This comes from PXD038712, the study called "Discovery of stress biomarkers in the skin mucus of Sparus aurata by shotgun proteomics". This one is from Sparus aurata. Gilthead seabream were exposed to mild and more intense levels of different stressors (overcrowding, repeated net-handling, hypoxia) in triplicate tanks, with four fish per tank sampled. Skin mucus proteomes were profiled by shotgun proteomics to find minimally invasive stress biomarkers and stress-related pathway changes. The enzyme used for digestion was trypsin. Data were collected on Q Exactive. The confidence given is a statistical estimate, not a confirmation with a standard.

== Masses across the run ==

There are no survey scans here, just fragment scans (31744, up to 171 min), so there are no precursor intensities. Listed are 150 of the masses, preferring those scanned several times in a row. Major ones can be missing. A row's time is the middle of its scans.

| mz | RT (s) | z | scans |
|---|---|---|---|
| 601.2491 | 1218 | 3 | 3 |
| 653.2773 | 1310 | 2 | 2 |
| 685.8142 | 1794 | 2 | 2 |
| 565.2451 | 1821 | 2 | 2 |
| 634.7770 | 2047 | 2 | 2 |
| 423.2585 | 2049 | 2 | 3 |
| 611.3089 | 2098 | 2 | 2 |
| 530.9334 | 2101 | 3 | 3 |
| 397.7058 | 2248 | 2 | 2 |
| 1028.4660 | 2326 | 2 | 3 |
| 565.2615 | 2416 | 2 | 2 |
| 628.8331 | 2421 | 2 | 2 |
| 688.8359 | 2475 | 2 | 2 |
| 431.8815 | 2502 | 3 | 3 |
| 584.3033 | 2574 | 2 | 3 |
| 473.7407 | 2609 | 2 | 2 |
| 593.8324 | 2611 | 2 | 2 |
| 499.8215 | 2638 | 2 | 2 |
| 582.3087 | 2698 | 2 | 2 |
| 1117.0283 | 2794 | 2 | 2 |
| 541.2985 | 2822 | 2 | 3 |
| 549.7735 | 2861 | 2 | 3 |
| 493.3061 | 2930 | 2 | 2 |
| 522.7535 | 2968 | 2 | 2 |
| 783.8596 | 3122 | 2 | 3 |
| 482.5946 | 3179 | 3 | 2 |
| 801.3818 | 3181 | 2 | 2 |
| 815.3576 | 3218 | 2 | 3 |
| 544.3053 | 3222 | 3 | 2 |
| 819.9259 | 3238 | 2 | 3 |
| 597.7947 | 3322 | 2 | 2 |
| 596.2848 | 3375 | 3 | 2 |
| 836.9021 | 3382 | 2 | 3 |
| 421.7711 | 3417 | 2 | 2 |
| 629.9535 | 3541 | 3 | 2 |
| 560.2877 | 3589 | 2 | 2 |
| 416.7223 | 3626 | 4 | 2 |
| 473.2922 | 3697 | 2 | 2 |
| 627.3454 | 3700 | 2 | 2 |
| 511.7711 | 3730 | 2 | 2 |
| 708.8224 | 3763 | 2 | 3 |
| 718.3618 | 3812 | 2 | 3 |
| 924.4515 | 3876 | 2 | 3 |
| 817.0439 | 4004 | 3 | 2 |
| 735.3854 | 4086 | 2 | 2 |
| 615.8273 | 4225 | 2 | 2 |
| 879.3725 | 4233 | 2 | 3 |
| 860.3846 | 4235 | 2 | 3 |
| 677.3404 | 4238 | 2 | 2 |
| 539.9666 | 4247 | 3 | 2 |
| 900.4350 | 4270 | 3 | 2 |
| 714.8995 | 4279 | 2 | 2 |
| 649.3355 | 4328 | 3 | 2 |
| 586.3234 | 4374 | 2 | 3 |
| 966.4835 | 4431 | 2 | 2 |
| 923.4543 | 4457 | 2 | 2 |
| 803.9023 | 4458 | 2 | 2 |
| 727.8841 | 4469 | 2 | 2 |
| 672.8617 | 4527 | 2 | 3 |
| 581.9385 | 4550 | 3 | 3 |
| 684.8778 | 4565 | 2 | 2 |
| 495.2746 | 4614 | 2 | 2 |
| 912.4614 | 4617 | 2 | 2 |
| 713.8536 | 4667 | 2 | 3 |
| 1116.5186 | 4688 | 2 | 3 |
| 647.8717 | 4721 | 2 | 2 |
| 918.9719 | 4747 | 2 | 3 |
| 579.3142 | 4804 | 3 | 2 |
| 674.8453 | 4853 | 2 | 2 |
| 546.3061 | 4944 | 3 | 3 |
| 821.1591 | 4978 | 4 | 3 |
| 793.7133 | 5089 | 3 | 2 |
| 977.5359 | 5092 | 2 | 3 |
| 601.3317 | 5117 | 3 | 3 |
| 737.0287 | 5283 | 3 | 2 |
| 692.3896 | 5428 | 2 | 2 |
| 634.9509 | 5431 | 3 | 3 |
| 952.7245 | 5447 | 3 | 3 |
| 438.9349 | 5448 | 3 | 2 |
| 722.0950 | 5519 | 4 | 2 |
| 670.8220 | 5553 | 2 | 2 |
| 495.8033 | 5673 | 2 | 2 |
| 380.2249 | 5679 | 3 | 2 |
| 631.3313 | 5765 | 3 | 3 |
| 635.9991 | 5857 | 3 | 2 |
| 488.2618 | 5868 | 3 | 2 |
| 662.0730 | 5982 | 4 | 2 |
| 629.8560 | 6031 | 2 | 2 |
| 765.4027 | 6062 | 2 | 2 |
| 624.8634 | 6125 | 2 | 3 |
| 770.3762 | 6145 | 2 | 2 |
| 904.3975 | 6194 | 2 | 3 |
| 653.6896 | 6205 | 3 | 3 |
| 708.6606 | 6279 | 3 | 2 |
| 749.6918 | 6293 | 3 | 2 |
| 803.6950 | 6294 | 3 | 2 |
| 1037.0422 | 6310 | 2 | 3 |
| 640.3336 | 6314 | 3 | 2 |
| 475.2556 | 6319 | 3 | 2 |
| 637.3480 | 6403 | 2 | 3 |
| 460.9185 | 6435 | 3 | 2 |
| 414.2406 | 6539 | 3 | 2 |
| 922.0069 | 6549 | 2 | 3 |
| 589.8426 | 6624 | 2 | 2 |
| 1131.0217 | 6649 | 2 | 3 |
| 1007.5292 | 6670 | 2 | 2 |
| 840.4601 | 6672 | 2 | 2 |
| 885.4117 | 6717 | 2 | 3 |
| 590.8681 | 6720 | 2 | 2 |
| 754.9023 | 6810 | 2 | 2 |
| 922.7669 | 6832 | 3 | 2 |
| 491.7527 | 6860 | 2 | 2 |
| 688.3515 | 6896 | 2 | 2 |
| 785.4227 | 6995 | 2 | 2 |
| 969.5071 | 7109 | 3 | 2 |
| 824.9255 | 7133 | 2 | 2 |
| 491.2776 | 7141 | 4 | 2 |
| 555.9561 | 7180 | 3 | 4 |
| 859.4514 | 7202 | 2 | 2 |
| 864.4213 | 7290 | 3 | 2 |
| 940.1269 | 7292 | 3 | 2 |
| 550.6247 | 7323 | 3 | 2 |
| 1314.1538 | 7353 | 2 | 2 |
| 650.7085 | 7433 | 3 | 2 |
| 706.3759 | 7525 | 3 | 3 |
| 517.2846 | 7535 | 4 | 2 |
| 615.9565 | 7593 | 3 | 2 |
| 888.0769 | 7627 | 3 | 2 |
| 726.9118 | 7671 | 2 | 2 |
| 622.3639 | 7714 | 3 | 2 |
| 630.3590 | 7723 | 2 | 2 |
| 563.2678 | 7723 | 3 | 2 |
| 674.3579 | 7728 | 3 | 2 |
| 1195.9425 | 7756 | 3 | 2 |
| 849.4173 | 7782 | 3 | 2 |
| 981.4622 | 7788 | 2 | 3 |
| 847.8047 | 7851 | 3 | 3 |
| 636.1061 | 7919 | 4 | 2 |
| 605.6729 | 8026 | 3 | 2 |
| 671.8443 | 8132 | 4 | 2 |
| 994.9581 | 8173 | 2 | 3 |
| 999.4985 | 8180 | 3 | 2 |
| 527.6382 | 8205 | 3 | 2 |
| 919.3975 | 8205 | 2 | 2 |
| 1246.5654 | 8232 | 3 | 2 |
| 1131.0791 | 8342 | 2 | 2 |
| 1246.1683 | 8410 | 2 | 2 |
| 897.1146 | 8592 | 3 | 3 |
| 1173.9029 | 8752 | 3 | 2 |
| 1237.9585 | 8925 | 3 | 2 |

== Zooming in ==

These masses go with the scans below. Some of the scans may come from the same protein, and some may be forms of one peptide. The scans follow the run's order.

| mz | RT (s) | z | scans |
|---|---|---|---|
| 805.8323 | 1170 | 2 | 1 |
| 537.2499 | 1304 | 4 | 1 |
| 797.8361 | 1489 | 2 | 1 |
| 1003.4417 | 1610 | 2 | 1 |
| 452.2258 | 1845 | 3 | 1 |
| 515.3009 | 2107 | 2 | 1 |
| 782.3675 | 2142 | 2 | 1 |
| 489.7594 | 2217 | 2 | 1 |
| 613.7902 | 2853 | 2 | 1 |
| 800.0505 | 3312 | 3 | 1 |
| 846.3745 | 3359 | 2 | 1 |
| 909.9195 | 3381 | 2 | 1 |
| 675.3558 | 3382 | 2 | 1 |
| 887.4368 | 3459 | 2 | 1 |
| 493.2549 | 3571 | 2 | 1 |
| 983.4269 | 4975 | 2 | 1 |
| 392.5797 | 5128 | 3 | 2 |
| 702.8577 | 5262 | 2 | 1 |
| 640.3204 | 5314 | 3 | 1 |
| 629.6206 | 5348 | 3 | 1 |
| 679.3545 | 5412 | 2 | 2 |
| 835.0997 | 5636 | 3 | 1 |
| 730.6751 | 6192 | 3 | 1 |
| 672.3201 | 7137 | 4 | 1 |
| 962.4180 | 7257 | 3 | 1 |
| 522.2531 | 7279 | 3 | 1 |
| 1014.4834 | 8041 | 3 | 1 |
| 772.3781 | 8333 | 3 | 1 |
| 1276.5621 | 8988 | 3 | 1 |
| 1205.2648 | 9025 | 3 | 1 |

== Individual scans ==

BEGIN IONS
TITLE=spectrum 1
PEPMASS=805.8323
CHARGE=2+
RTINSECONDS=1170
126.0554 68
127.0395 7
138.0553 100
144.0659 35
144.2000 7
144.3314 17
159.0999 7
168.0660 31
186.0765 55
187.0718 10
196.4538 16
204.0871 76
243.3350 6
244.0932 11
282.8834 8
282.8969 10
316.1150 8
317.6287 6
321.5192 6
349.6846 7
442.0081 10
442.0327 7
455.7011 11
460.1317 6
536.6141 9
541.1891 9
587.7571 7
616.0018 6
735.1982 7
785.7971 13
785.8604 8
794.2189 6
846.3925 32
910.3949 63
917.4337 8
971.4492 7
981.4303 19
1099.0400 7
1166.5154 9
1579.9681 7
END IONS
Sequence: EEGEGGAAPSTSTM(+15.99)DR
Match probability: 90%
Competing matches: nothing close
Fragment matches: 316.1150: b3; 455.7011: y8(2+); 541.1891: b6-18; 846.3925: y8-64; 910.3949: y8; 917.4337: y9-64; 981.4303: y9; 1166.5154: y12

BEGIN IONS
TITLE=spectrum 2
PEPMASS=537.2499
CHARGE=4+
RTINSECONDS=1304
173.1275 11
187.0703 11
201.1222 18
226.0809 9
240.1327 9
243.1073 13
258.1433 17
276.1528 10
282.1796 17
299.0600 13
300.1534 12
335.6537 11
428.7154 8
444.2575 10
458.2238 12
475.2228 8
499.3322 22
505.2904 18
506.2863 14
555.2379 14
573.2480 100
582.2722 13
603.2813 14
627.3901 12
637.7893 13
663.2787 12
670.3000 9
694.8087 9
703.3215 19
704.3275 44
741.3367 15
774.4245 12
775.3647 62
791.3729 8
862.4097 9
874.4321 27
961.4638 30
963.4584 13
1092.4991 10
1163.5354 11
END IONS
Sequence: KEEADPANQAETAKEEEEK
Match probability: 99%
Competing matches: nothing close
Fragment matches: 187.0703: internal AD; 240.1327: b2-18; 243.1073: internal NQ; 258.1433: b2; 276.1528: y2; 335.6537: b6(2+); 458.2238: b4; 555.2379: b5-18; 573.2480: b5; 582.2722: y10(2+); 637.7893: y11-17(2+); 663.2787: y5; 670.3000: b6; 694.8087: y12-17(2+); 703.3215: y12(2+); 741.3367: b7; 791.3729: y6; 862.4097: y7; 963.4584: y8; 1092.4991: y9; 1163.5354: y10
Another precursor seems to contribute: ISVATQDNAR (2+), giving 201.1222: b2; 475.2228: y4; 603.2813: y5; 704.3275: y6; 775.3647: y7; 874.4321: y8; 961.4638: y9

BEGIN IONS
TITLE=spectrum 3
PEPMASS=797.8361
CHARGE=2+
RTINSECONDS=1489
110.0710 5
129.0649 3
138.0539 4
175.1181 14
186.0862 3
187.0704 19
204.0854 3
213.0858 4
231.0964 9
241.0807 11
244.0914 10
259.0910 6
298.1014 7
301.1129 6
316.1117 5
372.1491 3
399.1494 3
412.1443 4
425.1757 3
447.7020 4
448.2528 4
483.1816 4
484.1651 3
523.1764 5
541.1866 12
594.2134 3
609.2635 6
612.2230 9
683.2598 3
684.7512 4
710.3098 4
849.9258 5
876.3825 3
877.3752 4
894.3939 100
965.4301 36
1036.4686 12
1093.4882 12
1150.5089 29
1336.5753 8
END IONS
Compared with scan 1, this peptide measures about 15.99 Da lighter. Shared peaks include scan 1's b3. Moved by the same mass, divided by the ion's charge: scan 1's y8 to 894.3939, y8(2+) to 447.7020, y9 to 965.4301, y12 to 1150.5089.
Sequence: EEGEGGAAPSTSTMDR
Match probability: 99%
Competing matches: nothing close
Fragment matches: 129.0649: internal GA; 175.1181: y1; 186.0862: internal GGA; 187.0704: internal EG; 231.0964: a2; 241.0807: b2-18; 244.0914: internal GEG; 259.0910: b2; 298.1014: b3-18; 301.1129: internal GEGG; 316.1117: b3; 447.7020: y8(2+); 484.1651: b5-18; 541.1866: b6-18; 609.2635: y5; 612.2230: b7-18; 683.2598: b8-18; 710.3098: y6; 876.3825: y8-18; 877.3752: y8-17; 894.3939: y8; 965.4301: y9; 1036.4686: y10; 1093.4882: y11; 1150.5089: y12; 1336.5753: y14

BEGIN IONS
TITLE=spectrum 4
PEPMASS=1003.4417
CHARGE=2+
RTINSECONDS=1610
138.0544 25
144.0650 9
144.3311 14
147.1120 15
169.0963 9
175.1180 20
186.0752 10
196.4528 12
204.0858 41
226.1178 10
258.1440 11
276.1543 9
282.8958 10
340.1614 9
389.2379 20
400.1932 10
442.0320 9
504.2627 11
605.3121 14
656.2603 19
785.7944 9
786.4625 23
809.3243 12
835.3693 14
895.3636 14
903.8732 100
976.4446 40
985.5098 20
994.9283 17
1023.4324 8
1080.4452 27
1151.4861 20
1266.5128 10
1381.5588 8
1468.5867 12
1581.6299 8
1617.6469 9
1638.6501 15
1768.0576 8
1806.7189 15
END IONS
Sequence: AKPAGNSNDAGGMDDTDLEK
Match probability: 99%
Competing matches: nothing close
Fragment matches: 147.1120: y1; 169.0963: internal PA; 226.1178: internal PAG; 258.1440: y2-18; 276.1543: y2; 340.1614: internal PAGN; 389.2379: y3; 504.2627: y4; 605.3121: y5; 809.3243: b17(2+); 835.3693: y7; 895.3636: y18-17(2+); 903.8732: y18(2+); 994.9283: prec-17(2+); 1023.4324: y9; 1080.4452: y10; 1151.4861: y11; 1266.5128: y12; 1581.6299: y15; 1617.6469: b17; 1638.6501: y16

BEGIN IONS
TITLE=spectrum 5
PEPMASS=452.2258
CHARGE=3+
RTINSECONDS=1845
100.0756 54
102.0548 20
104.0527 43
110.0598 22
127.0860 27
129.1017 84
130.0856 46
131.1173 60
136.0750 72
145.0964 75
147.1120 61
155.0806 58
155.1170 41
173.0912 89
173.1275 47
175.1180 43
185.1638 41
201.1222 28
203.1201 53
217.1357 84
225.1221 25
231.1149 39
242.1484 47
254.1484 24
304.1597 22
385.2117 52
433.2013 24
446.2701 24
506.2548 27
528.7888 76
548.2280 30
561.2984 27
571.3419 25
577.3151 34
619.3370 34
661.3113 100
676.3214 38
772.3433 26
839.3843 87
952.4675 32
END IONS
Sequence: ATVMIYDDGNKK
Match probability: 99%
Competing matches: nothing close
Fragment matches: 104.0527: immonium M; 129.1017: y1-18; 130.0856: y1-17; 136.0750: immonium Y; 145.0964: a2; 147.1120: y1; 155.0806: b2-18; 173.0912: b2; 254.1484: b3-18; 446.2701: y4; 561.2984: y5; 676.3214: y6; 839.3843: y7; 952.4675: y8

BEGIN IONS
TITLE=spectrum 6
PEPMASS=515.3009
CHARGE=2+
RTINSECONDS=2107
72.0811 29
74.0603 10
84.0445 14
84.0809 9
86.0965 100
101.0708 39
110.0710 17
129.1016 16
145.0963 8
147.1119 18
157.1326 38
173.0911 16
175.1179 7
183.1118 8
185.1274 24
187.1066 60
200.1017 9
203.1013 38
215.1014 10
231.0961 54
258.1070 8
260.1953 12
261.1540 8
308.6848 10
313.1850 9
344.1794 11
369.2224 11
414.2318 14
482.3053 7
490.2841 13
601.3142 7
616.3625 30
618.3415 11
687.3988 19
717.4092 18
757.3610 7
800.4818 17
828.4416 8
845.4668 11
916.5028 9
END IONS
Sequence: LAQVQTELK
Match probability: 99%
Competing matches: nothing close
Fragment matches: 72.0811: immonium V; 74.0603: immonium T; 84.0445: immonium E-18; 84.0809: immonium K-17; 86.0965: immonium L/I; 101.0708: immonium Q; 129.1016: y1-18; 147.1119: y1; 157.1326: a2; 185.1274: b2; 200.1017: internal AQ; 260.1953: y2; 313.1850: b3; 414.2318: y7-18(2+); 490.2841: y4; 601.3142: y5-17; 618.3415: y5; 717.4092: y6; 828.4416: y7-17; 845.4668: y7; 916.5028: y8
Another precursor seems to contribute: TEIAPIATSK (2+), giving 231.0961: b2; 344.1794: b3; 616.3625: y6; 687.3988: y7; 800.4818: y8

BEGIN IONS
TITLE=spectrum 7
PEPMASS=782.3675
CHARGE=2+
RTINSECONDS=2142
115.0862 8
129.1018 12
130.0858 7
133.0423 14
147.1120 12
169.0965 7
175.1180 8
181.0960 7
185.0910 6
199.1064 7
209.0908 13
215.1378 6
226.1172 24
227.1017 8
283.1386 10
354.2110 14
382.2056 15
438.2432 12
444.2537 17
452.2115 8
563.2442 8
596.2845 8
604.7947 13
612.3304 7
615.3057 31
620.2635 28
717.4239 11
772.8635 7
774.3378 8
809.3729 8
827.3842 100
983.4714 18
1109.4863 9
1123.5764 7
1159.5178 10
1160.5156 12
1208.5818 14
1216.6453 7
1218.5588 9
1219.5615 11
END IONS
Sequence: EPEPQGVPDGPGEGAK
Match probability: 90%
Competing matches: nothing close
Fragment matches: 129.1018: y1-18; 130.0858: y1-17; 147.1120: y1; 199.1064: a2; 209.0908: b2-18; 226.1172: internal PQ; 227.1017: b2; 283.1386: internal PQG; 382.2056: internal PQGV; 452.2115: internal PEPQ; 563.2442: b5-18; 596.2845: y13-17(2+); 604.7947: y13(2+); 615.3057: y7; 620.2635: b6-18; 809.3729: y9-18; 827.3842: y9; 983.4714: y11; 1160.5156: b12; 1208.5818: y13

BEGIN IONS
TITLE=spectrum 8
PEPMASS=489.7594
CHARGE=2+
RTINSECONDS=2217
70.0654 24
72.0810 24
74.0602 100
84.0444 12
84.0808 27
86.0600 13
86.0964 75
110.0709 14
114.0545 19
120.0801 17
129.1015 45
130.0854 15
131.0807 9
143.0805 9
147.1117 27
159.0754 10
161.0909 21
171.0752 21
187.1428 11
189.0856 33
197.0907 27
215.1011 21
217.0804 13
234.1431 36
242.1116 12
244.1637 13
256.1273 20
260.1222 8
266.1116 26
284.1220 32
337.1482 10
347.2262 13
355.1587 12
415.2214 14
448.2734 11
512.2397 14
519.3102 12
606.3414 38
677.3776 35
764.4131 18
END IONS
Sequence: (+42.01)-ATSASATLSK
Match probability: 99%
Competing matches: nothing close
Fragment matches: 74.0602: immonium T; 84.0808: immonium K-17; 86.0600: a1; 86.0964: immonium L/I; 114.0545: b1; 129.1015: y1-18; 130.0854: y1-17; 131.0807: internal SA-28; 147.1117: y1; 159.0754: internal SA; 161.0909: internal TS-28; 171.0752: internal TS-18; 189.0856: internal TS; 197.0907: b2-18; 215.1011: b2; 234.1431: y2; 242.1116: internal TSA-18; 260.1222: internal TSA; 284.1220: b3-18; 347.2262: y3; 355.1587: b4-18; 448.2734: y4; 519.3102: y5; 606.3414: y6; 677.3776: y7; 764.4131: y8

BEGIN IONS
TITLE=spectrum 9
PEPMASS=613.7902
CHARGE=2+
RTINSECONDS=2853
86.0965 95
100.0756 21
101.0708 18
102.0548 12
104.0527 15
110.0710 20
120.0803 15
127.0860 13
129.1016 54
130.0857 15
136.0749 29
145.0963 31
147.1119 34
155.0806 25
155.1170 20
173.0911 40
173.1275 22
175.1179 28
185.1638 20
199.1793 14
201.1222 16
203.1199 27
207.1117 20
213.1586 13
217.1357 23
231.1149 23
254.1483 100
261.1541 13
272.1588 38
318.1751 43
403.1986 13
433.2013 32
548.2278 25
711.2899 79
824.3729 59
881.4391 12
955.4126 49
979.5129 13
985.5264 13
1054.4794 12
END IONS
Relative to scan 5, this peptide measures about 128.09 Da lighter. The peaks in common include that scan's b2 and y1. Shifted by that mass: that scan's y4 to 318.1751 (y3 here), y5 to 433.2013 (y4 here), y6 to 548.2278 (y5 here), y7 to 711.2899 (y6 here), y8 to 824.3729 (y7 here).
Sequence: ATVMIYDDGNK
Match probability: 99%
Competing matches: nothing close
Fragment matches: 86.0965: immonium L/I; 104.0527: immonium M; 129.1016: y1-18; 130.0857: y1-17; 136.0749: immonium Y; 145.0963: a2; 147.1119: y1; 155.0806: b2-18; 173.0911: b2; 173.1275: internal TV-28; 201.1222: internal TV; 203.1199: internal VM-28; 231.1149: internal VM; 254.1483: b3-18; 261.1541: y2; 272.1588: b3; 318.1751: y3; 403.1986: b4; 433.2013: y4; 548.2278: y5; 711.2899: y6; 824.3729: y7; 955.4126: y8; 1054.4794: y9

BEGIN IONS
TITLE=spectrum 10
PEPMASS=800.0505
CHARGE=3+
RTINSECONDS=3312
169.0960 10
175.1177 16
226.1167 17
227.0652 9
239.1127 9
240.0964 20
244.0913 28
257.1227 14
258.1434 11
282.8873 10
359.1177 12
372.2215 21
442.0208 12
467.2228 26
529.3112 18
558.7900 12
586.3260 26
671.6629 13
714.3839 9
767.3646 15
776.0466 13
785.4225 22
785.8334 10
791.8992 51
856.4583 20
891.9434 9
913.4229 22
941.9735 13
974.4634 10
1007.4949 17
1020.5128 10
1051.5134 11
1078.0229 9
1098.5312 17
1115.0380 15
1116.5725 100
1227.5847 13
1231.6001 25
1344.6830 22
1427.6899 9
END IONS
Sequence: DQDSAVQNLTVEGKPEDEAPQK
Match probability: 90%
Competing matches: nothing close
Fragment matches: 227.0652: b2-17; 244.0913: b2; 258.1434: y2-17; 359.1177: b3; 372.2215: y3; 891.9434: y16(2+); 913.4229: y8; 1020.5128: y19(2+); 1078.0229: y20(2+); 1098.5312: y10; 1227.5847: y11; 1427.6899: y13

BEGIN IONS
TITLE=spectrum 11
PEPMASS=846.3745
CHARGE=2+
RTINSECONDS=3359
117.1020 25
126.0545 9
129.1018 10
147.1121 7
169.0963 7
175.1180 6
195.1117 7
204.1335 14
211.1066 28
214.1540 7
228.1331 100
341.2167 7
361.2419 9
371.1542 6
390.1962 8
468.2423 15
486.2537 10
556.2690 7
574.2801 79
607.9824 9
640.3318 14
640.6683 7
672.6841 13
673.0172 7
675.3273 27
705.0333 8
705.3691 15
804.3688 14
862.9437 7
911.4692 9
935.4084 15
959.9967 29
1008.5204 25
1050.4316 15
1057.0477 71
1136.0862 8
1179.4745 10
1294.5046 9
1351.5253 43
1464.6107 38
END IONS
Sequence: VQIGDEDMETPSGEGK
Match probability: 99%
Competing matches: nothing close
Fragment matches: 129.1018: y1-18; 147.1121: y1; 204.1335: y2; 211.1066: b2-17; 228.1331: b2; 341.2167: b3; 371.1542: internal PSGE; 390.1962: y4; 556.2690: y6-18; 574.2801: y6; 675.3273: y7; 804.3688: y8; 935.4084: y9; 1050.4316: y10; 1179.4745: y11; 1294.5046: y12; 1351.5253: y13; 1464.6107: y14

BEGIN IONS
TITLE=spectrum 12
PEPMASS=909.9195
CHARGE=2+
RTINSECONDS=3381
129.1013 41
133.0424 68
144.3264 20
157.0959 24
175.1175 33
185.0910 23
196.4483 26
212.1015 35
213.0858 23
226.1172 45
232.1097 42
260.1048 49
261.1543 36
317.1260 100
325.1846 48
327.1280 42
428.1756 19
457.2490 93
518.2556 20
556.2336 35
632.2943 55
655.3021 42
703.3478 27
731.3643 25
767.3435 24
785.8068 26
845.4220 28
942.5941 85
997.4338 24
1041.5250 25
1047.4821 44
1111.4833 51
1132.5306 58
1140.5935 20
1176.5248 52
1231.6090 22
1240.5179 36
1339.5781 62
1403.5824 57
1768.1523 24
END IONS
Sequence: unidentified

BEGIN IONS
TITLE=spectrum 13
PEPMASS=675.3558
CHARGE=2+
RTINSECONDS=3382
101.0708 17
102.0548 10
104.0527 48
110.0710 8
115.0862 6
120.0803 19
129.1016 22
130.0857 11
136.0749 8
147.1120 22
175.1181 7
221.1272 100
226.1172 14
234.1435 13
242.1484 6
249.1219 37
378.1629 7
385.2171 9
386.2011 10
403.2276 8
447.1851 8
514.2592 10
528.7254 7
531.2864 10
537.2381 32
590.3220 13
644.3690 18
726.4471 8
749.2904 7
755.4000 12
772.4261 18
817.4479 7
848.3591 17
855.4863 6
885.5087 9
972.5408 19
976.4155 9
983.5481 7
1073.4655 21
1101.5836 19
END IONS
Sequence: TFESIQLQQQK
Match probability: 99%
Competing matches: nothing close
Fragment matches: 101.0708: immonium Q; 102.0548: immonium E; 120.0803: immonium F; 129.1016: y1-18; 130.0857: y1-17; 147.1120: y1; 221.1272: a2; 242.1484: internal IQ; 249.1219: b2; 378.1629: b3; 385.2171: y3-18; 386.2011: y3-17; 403.2276: y3; 447.1851: b4-18; 514.2592: y4-17; 531.2864: y4; 644.3690: y5; 755.4000: y6-17; 772.4261: y6; 885.5087: y7; 972.5408: y8; 1101.5836: y9

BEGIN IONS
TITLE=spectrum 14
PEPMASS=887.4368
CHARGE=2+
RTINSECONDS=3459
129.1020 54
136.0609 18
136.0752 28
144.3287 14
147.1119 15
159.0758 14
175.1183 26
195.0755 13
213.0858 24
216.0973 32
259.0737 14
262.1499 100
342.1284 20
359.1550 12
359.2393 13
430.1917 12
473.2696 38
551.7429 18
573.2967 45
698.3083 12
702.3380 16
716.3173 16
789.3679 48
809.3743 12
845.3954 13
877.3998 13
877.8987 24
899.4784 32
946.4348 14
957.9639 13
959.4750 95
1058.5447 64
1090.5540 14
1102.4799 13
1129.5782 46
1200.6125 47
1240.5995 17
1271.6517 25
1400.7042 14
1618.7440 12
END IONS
Sequence: SQSAEAAAVAVSEPVDSR
Match probability: 99%
Competing matches: nothing close
Fragment matches: 159.0758: internal SA; 175.1183: y1; 216.0973: b2; 262.1499: y2; 359.1550: internal SAEA; 573.2967: y5; 698.3083: b8-18; 702.3380: y6; 716.3173: b8; 789.3679: y7; 959.4750: y9; 1058.5447: y10; 1129.5782: y11; 1200.6125: y12; 1271.6517: y13; 1400.7042: y14

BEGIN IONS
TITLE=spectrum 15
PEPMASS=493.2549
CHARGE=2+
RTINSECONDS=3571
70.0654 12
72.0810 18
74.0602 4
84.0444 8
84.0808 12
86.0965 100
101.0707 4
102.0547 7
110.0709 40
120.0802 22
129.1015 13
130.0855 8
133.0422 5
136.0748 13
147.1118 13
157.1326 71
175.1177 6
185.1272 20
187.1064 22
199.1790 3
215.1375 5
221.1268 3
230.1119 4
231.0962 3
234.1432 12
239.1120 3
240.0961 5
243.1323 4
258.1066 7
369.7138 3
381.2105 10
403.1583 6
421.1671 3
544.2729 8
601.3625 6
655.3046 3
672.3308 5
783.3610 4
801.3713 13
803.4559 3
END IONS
Sequence: ALEQYFSK
Match probability: 99%
Competing matches: nothing close
Fragment matches: 84.0444: immonium E-18; 84.0808: immonium K-17; 86.0965: immonium L/I; 101.0707: immonium Q; 102.0547: immonium E; 120.0802: immonium F; 129.1015: y1-18; 130.0855: y1-17; 136.0748: immonium Y; 147.1118: y1; 157.1326: a2; 185.1272: b2; 215.1375: internal LE-28; 230.1119: internal EQ-28; 234.1432: y2; 240.0961: internal EQ-18; 243.1323: internal LE; 258.1066: internal EQ; 381.2105: y3; 403.1583: internal EQY-18; 421.1671: internal EQY; 544.2729: y4; 655.3046: y5-17; 672.3308: y5; 783.3610: y6-18; 801.3713: y6

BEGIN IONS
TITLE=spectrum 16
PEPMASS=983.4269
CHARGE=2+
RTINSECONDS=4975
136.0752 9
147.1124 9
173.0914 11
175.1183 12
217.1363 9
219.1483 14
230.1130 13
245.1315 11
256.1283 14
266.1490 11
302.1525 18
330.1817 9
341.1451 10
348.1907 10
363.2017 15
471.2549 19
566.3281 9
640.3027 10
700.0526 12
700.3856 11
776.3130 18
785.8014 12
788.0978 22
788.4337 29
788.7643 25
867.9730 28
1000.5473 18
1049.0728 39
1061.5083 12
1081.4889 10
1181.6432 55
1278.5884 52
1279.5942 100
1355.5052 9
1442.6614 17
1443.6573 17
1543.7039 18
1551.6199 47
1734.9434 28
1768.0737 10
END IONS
Sequence: MLGIPVNEC(+57.02)TSSDEEER
Match probability: 80%
Competing matches: nothing close
Fragment matches: 175.1183: y1; 217.1363: a2; 245.1315: b2; 302.1525: b3; 776.3130: y13(2+); 1355.5052: y11; 1551.6199: y13

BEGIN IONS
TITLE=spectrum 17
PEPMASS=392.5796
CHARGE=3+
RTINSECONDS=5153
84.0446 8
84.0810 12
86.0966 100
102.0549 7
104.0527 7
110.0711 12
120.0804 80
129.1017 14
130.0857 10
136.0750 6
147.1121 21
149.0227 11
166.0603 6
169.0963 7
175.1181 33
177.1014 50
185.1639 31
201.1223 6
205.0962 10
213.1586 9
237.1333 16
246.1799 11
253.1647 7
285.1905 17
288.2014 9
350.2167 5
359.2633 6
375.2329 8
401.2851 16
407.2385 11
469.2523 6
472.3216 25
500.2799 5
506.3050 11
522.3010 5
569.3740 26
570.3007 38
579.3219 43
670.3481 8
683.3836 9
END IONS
Sequence: TVLFELAIIR at M+1
Match probability: 35%
Competing matches: RLISASLFLR - 15%
More than one peptide fits the precursor and some of the fragments.
Fragment matches, taking the likeliest candidate: 84.0446: immonium E-18; 86.0966: immonium L/I; 102.0549: immonium E; 120.0804: immonium F; 175.1181: y1; 201.1223: b2; 288.2014: y2; 401.2851: y3; 472.3216: y4

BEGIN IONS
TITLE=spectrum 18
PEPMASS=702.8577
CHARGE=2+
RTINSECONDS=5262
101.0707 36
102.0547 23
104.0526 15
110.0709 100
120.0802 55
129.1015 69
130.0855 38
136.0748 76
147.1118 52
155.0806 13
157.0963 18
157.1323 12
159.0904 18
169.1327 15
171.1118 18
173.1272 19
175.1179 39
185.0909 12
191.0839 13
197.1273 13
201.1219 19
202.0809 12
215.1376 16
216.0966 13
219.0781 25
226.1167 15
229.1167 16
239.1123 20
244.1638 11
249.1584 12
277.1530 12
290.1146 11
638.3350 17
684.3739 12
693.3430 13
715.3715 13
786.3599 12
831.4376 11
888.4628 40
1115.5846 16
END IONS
Sequence: M(+15.99)AANLGFNGPLQR
Match probability: 99%
Competing matches: nothing close
Fragment matches: 101.0707: immonium Q; 104.0526: immonium M; 120.0802: immonium F; 155.0806: b2-64; 175.1179: y1; 191.0839: a2; 219.0781: b2; 226.1167: b3-64; 290.1146: b3; 684.3739: y6; 831.4376: y7; 888.4628: y8; 1115.5846: y10

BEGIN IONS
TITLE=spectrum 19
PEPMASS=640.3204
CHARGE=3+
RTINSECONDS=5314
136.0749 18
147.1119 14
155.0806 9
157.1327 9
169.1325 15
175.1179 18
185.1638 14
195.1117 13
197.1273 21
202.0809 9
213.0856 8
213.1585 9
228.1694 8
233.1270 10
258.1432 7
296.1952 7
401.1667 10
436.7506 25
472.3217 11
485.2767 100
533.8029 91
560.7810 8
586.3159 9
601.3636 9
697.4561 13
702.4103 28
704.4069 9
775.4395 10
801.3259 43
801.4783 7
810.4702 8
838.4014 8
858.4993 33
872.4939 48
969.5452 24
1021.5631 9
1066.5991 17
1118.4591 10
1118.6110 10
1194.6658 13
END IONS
Sequence: RPSANC(+57.02)DPYGVTEALIR
Match probability: 99%
Competing matches: nothing close
Fragment matches: 136.0749: immonium Y; 175.1179: y1; 258.1432: internal GVT; 401.1667: b7(2+); 472.3217: y4; 601.3636: y5; 702.4103: y6; 801.3259: b7; 801.4783: y7; 858.4993: y8; 1021.5631: y9; 1118.4591: b10; 1118.6110: y10

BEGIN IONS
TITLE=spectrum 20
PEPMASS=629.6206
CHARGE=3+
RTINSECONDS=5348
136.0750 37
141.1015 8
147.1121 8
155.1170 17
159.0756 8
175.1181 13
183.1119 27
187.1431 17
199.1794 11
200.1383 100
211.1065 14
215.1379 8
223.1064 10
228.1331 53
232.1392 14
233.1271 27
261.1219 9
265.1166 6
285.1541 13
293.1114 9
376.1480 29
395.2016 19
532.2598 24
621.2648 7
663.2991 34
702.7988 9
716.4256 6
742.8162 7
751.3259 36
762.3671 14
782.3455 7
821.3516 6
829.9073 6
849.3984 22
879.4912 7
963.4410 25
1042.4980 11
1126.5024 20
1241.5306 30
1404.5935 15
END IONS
Sequence: NLGTPYDYNSVMHYGR
Match probability: 99%
Competing matches: nothing close
Fragment matches: 136.0750: immonium Y; 159.0756: internal GT; 175.1181: y1; 200.1383: a2; 211.1065: b2-17; 228.1331: b2; 232.1392: y2; 233.1271: internal PY-28; 261.1219: internal PY; 285.1541: b3; 376.1480: internal PYD; 395.2016: y3; 532.2598: y4; 621.2648: y10(2+); 663.2991: y5; 702.7988: y11(2+); 742.8162: y12-17(2+); 751.3259: y12(2+); 762.3671: y6; 821.3516: y14-18(2+); 849.3984: y7; 963.4410: y8; 1126.5024: y9; 1241.5306: y10; 1404.5935: y11

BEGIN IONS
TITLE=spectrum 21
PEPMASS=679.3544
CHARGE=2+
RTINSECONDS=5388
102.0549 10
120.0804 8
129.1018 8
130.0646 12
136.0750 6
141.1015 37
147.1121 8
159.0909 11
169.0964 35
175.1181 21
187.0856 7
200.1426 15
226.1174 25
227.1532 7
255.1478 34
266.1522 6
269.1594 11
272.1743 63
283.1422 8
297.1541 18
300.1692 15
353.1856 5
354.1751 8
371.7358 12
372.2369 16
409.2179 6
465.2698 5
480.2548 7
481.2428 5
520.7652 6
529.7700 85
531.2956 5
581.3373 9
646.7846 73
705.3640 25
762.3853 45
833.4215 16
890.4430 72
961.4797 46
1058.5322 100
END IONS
Sequence: WLPAGAGPQAFSR
Match probability: 99%
Competing matches: nothing close
Fragment matches: 120.0804: immonium F; 141.1015: internal PA-28; 159.0909: immonium W; 169.0964: internal PA; 175.1181: y1; 226.1174: internal PQ; 272.1743: a2; 297.1541: internal PQA; 300.1692: b2; 353.1856: y6(2+); 354.1751: internal AGPQ; 409.2179: y3; 480.2548: y4; 481.2428: y10(2+); 520.7652: y11-18(2+); 529.7700: y11(2+); 705.3640: y6; 762.3853: y7; 833.4215: y8; 890.4430: y9; 961.4797: y10; 1058.5322: y11

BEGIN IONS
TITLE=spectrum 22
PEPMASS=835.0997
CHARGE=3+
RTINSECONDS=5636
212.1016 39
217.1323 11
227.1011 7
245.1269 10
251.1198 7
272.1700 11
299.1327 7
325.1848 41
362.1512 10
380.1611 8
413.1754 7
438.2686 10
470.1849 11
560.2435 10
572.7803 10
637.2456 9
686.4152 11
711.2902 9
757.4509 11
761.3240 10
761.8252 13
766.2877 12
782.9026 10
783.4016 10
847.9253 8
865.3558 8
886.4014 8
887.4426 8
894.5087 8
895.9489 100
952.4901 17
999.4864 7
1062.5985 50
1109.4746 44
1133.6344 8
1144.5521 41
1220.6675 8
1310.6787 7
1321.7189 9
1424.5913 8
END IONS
Sequence: SSTPNLLPEGGETSAPAHASLTLPR
Match probability: 90%
Competing matches: nothing close
Fragment matches: 212.1016: internal PN; 227.1011: internal PE; 272.1700: y2; 325.1848: internal PNL; 438.2686: internal PNLL; 470.1849: b5-17; 686.4152: y6; 757.4509: y7; 782.9026: y16(2+); 783.4016: y16(2+) iso1; 887.4426: y18-17(2+); 894.5087: y8; 895.9489: y18(2+); 952.4901: y19(2+); 1062.5985: y10; 1133.6344: y11; 1220.6675: y12; 1321.7189: y13
Another precursor seems to contribute: FPNSNPFVEEDMDK (2+), giving 245.1269: b2; 560.2435: b5; 637.2456: y5; 766.2877: y6; 865.3558: y7; 1109.4746: y9; 1424.5913: y12

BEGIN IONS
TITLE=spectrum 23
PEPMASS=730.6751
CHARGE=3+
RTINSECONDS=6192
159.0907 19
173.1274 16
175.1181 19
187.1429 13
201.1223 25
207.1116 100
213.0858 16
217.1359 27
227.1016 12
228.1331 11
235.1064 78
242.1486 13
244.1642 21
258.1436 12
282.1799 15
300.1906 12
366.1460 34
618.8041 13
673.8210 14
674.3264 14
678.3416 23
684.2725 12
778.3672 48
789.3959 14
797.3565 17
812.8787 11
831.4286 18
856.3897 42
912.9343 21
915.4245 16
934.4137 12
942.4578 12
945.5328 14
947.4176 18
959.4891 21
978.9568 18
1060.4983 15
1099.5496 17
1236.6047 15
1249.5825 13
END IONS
Sequence: SFMISADMAHAIHPNYQEK
Match probability: 90%
Competing matches: nothing close
Fragment matches: 173.1274: internal IS-28; 201.1223: internal IS; 207.1116: a2; 235.1064: b2; 258.1436: y2-18; 366.1460: b3; 618.8041: y10(2+); 778.3672: y6; 812.8787: y14(2+); 856.3897: y15(2+); 912.9343: y16(2+); 915.4245: y7; 1099.5496: y9; 1236.6047: y10

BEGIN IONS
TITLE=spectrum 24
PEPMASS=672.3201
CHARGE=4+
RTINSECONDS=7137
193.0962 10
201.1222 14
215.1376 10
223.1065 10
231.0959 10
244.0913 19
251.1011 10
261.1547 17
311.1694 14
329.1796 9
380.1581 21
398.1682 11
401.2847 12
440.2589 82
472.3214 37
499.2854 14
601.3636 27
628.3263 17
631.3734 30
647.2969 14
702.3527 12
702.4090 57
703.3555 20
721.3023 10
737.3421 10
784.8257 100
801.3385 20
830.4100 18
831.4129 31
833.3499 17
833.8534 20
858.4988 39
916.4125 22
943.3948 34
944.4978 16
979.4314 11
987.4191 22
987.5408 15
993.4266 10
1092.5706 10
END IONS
Against scan 19, this peptide measures about 767.31 Da heavier. Shared peaks include that scan's y4, y5, y6 and y8. Shifted by that mass, divided by the ion's charge: scan 19's b7(2+) to 784.8257 (b13(2+) here).
Sequence: GYFEDRRPSANC(+57.02)DPYGVTEALIR
Match probability: 90%
Competing matches: nothing close
Fragment matches: 193.0962: a2; 401.2847: y3; 472.3214: y4; 601.3636: y5; 647.2969: b11(2+); 702.4090: y6; 784.8257: b13(2+); 833.3499: b14(2+); 833.8534: b14(2+) iso1; 858.4988: y8; 943.3948: b16(2+)

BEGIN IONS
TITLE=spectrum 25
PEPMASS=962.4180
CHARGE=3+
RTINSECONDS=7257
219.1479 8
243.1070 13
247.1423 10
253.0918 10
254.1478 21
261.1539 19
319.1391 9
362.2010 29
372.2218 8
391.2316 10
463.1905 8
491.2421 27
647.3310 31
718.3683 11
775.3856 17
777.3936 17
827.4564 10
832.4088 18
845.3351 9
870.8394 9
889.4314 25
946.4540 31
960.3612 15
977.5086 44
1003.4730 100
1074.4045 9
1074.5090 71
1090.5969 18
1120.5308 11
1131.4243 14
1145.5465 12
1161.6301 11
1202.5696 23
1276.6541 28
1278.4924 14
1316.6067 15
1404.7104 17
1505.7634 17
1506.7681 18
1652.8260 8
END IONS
Sequence: WQHDMFDNGFSGFNGAAGGGGGAGVETGGK
Match probability: 99%
Competing matches: nothing close
Fragment matches: 243.1070: internal NGA; 253.0918: internal HD; 261.1539: y3; 319.1391: internal NGF; 362.2010: y4; 491.2421: y5; 647.3310: y7; 718.3683: y8; 775.3856: y9; 832.4088: y10; 845.3351: b6; 870.8394: b15(2+); 889.4314: y11; 946.4540: y12; 960.3612: b7; 1003.4730: y13; 1074.4045: b8; 1074.5090: y14; 1131.4243: b9; 1145.5465: y15; 1202.5696: y16; 1278.4924: b10; 1316.6067: y17

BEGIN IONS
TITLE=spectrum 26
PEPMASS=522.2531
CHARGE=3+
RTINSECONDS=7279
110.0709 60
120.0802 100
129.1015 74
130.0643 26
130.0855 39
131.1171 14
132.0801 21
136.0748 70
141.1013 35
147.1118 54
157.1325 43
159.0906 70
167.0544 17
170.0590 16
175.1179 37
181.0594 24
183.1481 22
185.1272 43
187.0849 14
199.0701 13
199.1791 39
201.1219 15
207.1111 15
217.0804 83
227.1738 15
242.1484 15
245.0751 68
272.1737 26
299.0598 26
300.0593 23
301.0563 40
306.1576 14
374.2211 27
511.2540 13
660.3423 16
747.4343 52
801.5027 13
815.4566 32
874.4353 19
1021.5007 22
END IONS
Sequence: DELWFDVHTFQK
Match probability: 90%
Competing matches: nothing close
Fragment matches: 110.0709: immonium H; 120.0802: immonium F; 129.1015: y1-18; 130.0855: y1-17; 147.1118: y1; 159.0906: immonium W; 217.0804: a2; 245.0751: b2; 511.2540: y8(2+); 660.3423: y5; 874.4353: y7; 1021.5007: y8

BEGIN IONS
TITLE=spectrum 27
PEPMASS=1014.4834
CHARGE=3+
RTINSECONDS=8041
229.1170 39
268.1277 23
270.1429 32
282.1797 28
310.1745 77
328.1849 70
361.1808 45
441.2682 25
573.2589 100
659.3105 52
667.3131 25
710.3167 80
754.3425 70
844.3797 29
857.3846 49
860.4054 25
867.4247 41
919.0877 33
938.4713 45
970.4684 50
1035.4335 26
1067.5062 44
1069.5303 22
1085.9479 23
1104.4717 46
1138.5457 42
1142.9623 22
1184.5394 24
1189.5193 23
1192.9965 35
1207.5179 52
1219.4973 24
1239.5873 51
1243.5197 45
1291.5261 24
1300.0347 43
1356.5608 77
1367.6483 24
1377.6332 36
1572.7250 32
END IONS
Sequence: VSTPSTTSDLTTMFSNNSTVLFHPDGER
Match probability: 90%
Competing matches: nothing close
Fragment matches: 270.1429: b3-18; 361.1808: y3; 573.2589: y5; 710.3167: y6; 857.3846: y7; 860.4054: y15(2+); 970.4684: y8; 1069.5303: y9; 1184.5394: y21(2+); 1377.6332: y25(2+); 1572.7250: y14
Another precursor seems to contribute: EAYTEHIFTDPLGAQQTAEALSNYSQR (3+), giving 667.3131: y5; 754.3425: y6; 844.3797: b7; 867.4247: y7; 1067.5062: y9; 1138.5457: y10; 1207.5179: b10; 1239.5873: y11; 1367.6483: y12

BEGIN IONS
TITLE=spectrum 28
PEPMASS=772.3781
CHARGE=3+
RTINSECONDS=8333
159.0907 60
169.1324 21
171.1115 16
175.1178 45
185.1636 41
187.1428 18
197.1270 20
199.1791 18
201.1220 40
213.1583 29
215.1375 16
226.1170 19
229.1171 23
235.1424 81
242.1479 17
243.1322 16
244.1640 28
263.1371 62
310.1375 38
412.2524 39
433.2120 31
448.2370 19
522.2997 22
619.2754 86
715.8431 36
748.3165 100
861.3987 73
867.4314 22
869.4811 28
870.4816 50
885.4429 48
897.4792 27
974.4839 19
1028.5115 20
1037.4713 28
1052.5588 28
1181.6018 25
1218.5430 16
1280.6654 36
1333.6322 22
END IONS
Sequence: AHSLLFESPPDFLIEGEGNSR
Match probability: 90%
Competing matches: nothing close
Fragment matches: 175.1178: y1; 310.1375: y6(2+); 433.2120: y4; 522.2997: b5; 619.2754: y6; 715.8431: y13(2+); 748.3165: y7; 861.3987: y8; 867.4314: b8-18; 885.4429: b8; 974.4839: y9; 1333.6322: y12

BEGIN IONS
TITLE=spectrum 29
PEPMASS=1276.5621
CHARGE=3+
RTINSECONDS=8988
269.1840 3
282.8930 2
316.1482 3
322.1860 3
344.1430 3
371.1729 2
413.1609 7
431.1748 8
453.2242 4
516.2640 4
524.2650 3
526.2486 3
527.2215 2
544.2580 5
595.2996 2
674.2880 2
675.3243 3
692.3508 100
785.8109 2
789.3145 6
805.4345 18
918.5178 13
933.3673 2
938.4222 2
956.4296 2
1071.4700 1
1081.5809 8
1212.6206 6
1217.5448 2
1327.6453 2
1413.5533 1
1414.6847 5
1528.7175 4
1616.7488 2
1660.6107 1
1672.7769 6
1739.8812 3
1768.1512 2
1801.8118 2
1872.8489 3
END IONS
Sequence: SIDDLPEWNFDGSSTYQAEGSNSDMYLIPAAMFR
Match probability: 99%
Competing matches: nothing close
Fragment matches: 316.1482: b3; 322.1860: y2; 344.1430: internal IDD; 371.1729: internal PAAM; 413.1609: b4-18; 431.1748: b4; 453.2242: y3; 516.2640: a5; 524.2650: y4; 526.2486: b5-18; 527.2215: internal PEWN; 544.2580: b5; 595.2996: y5; 674.2880: internal PEWNF; 675.3243: y6-17; 692.3508: y6; 789.3145: internal PEWNFD; 805.4345: y7; 918.5178: y8; 938.4222: b8-18; 956.4296: b8; 1081.5809: y9; 1212.6206: y10; 1217.5448: b10; 1327.6453: y11; 1414.6847: y12; 1528.7175: y13; 1672.7769: y15; 1801.8118: y16; 1872.8489: y17

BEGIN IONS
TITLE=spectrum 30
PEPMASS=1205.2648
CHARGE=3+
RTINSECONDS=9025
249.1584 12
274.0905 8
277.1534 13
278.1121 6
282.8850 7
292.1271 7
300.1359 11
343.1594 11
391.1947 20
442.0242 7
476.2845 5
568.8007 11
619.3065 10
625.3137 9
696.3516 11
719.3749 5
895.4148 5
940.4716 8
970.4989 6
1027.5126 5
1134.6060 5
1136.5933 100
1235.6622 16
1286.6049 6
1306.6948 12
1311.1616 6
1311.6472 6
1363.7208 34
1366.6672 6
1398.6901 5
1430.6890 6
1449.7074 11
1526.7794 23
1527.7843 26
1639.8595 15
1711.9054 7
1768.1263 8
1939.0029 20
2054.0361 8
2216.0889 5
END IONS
Sequence: LYNLDVFQYELYNPMALYGAVPVMLAHNAQR
Match probability: 99%
Competing matches: nothing close
Fragment matches: 249.1584: a2; 277.1534: b2; 278.1121: internal YN; 292.1271: internal QY; 300.1359: internal PMA; 343.1594: internal NLD; 391.1947: b3; 568.8007: y10(2+); 619.3065: b5; 625.3137: y5; 696.3516: y6; 940.4716: y8; 1136.5933: y10; 1235.6622: y11; 1306.6948: y12; 1311.1616: y23(2+); 1363.7208: y13; 1366.6672: y24-17(2+); 1398.6901: b11; 1526.7794: y14; 1527.7843: y14 iso1; 1639.8595: y15; 1939.0029: y18; 2216.0889: y20

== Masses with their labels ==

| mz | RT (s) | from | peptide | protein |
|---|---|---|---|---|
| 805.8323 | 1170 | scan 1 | EEGEGGAAPSTSTM(+15.99)DR | rasal3 |
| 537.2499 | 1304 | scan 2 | KEEADPANQAETAKEEEEK | GANAB |
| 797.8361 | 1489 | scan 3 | EEGEGGAAPSTSTMDR | rasal3 |
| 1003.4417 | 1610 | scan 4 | AKPAGNSNDAGGMDDTDLEK | vaspb |
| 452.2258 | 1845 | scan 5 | ATVMIYDDGNKK | vaspb |
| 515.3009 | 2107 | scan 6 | LAQVQTELK | GALK2 |
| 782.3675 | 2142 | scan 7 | EPEPQGVPDGPGEGAK | GALNT7 |
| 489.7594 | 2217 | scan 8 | (+42.01)-ATSASATLSK | GLUL |
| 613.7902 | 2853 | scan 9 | ATVMIYDDGNK | vaspb |
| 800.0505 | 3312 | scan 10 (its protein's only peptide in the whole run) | DQDSAVQNLTVEGKPEDEAPQK | pnn (rests on one peptide) |
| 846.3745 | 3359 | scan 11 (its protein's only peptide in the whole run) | VQIGDEDMETPSGEGK | Sp3b transcription factor (A0A671YJP7) (rests on one peptide) |
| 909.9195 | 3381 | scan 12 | unassigned | - |
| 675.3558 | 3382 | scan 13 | TFESIQLQQQK | rilp |
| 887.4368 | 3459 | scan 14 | SQSAEAAAVAVSEPVDSR | hdac6 |
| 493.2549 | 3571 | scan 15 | ALEQYFSK | rbmx |
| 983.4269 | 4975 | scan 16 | MLGIPVNEC(+57.02)TSSDEEER (uncertain) | rilp, if the peptide is right |
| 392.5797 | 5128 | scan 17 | TVLFELAIIR at M+1 (only a guess) | - |
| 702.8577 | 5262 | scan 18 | M(+15.99)AANLGFNGPLQR | SUCLG2 |
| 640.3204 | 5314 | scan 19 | RPSANC(+57.02)DPYGVTEALIR | GLUL |
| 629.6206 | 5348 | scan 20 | NLGTPYDYNSVMHYGR | Metalloendopeptidase (A0A671UL10) |
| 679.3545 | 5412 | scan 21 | WLPAGAGPQAFSR | vaspb |
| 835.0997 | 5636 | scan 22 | SSTPNLLPEGGETSAPAHASLTLPR | rasal3 |
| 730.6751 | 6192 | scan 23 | SFMISADMAHAIHPNYQEK | DNPEP |
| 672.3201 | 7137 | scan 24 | GYFEDRRPSANC(+57.02)DPYGVTEALIR | GLUL |
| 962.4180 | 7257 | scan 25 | WQHDMFDNGFSGFNGAAGGGGGAGVETGGK | ALYREF |
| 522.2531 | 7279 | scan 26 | DELWFDVHTFQK | GANAB |
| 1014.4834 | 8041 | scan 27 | VSTPSTTSDLTTMFSNNSTVLFHPDGER | bcl10 |
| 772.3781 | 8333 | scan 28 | AHSLLFESPPDFLIEGEGNSR | Phosphatase and actin regulator 4 (A0A671UT62) |
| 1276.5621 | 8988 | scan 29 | SIDDLPEWNFDGSSTYQAEGSNSDMYLIPAAMFR | GLUL |
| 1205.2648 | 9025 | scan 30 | LYNLDVFQYELYNPMALYGAVPVMLAHNAQR | GANAB |

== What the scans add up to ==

- Scans 1, 3 and 22: 2 peptides of RAS protein activator like 3 (rasal3, A0A671TG21). These scans cover residues 62-77 and 202-226 of its 1173 residues.
- Scans 2, 26 and 30: 3 peptides of Neutral alpha-glucosidase AB (GANAB, A0A671WPC5). These scans cover residues 211-229, 288-318 and 781-792 of its 951 residues.
- Scans 4, 5, 9 and 21: 4 peptides of Vasodilator-stimulated phosphoprotein (vaspb, A0A671V2Q8). These scans cover residues 11-35 and 374-393 of its 426 residues.
- Scans 8, 19, 24 and 29: 4 peptides of Glutamine synthetase (GLUL, A0A671Z0C8). These scans cover residues 2-11, 53-86 and 335-357 of its 371 residues.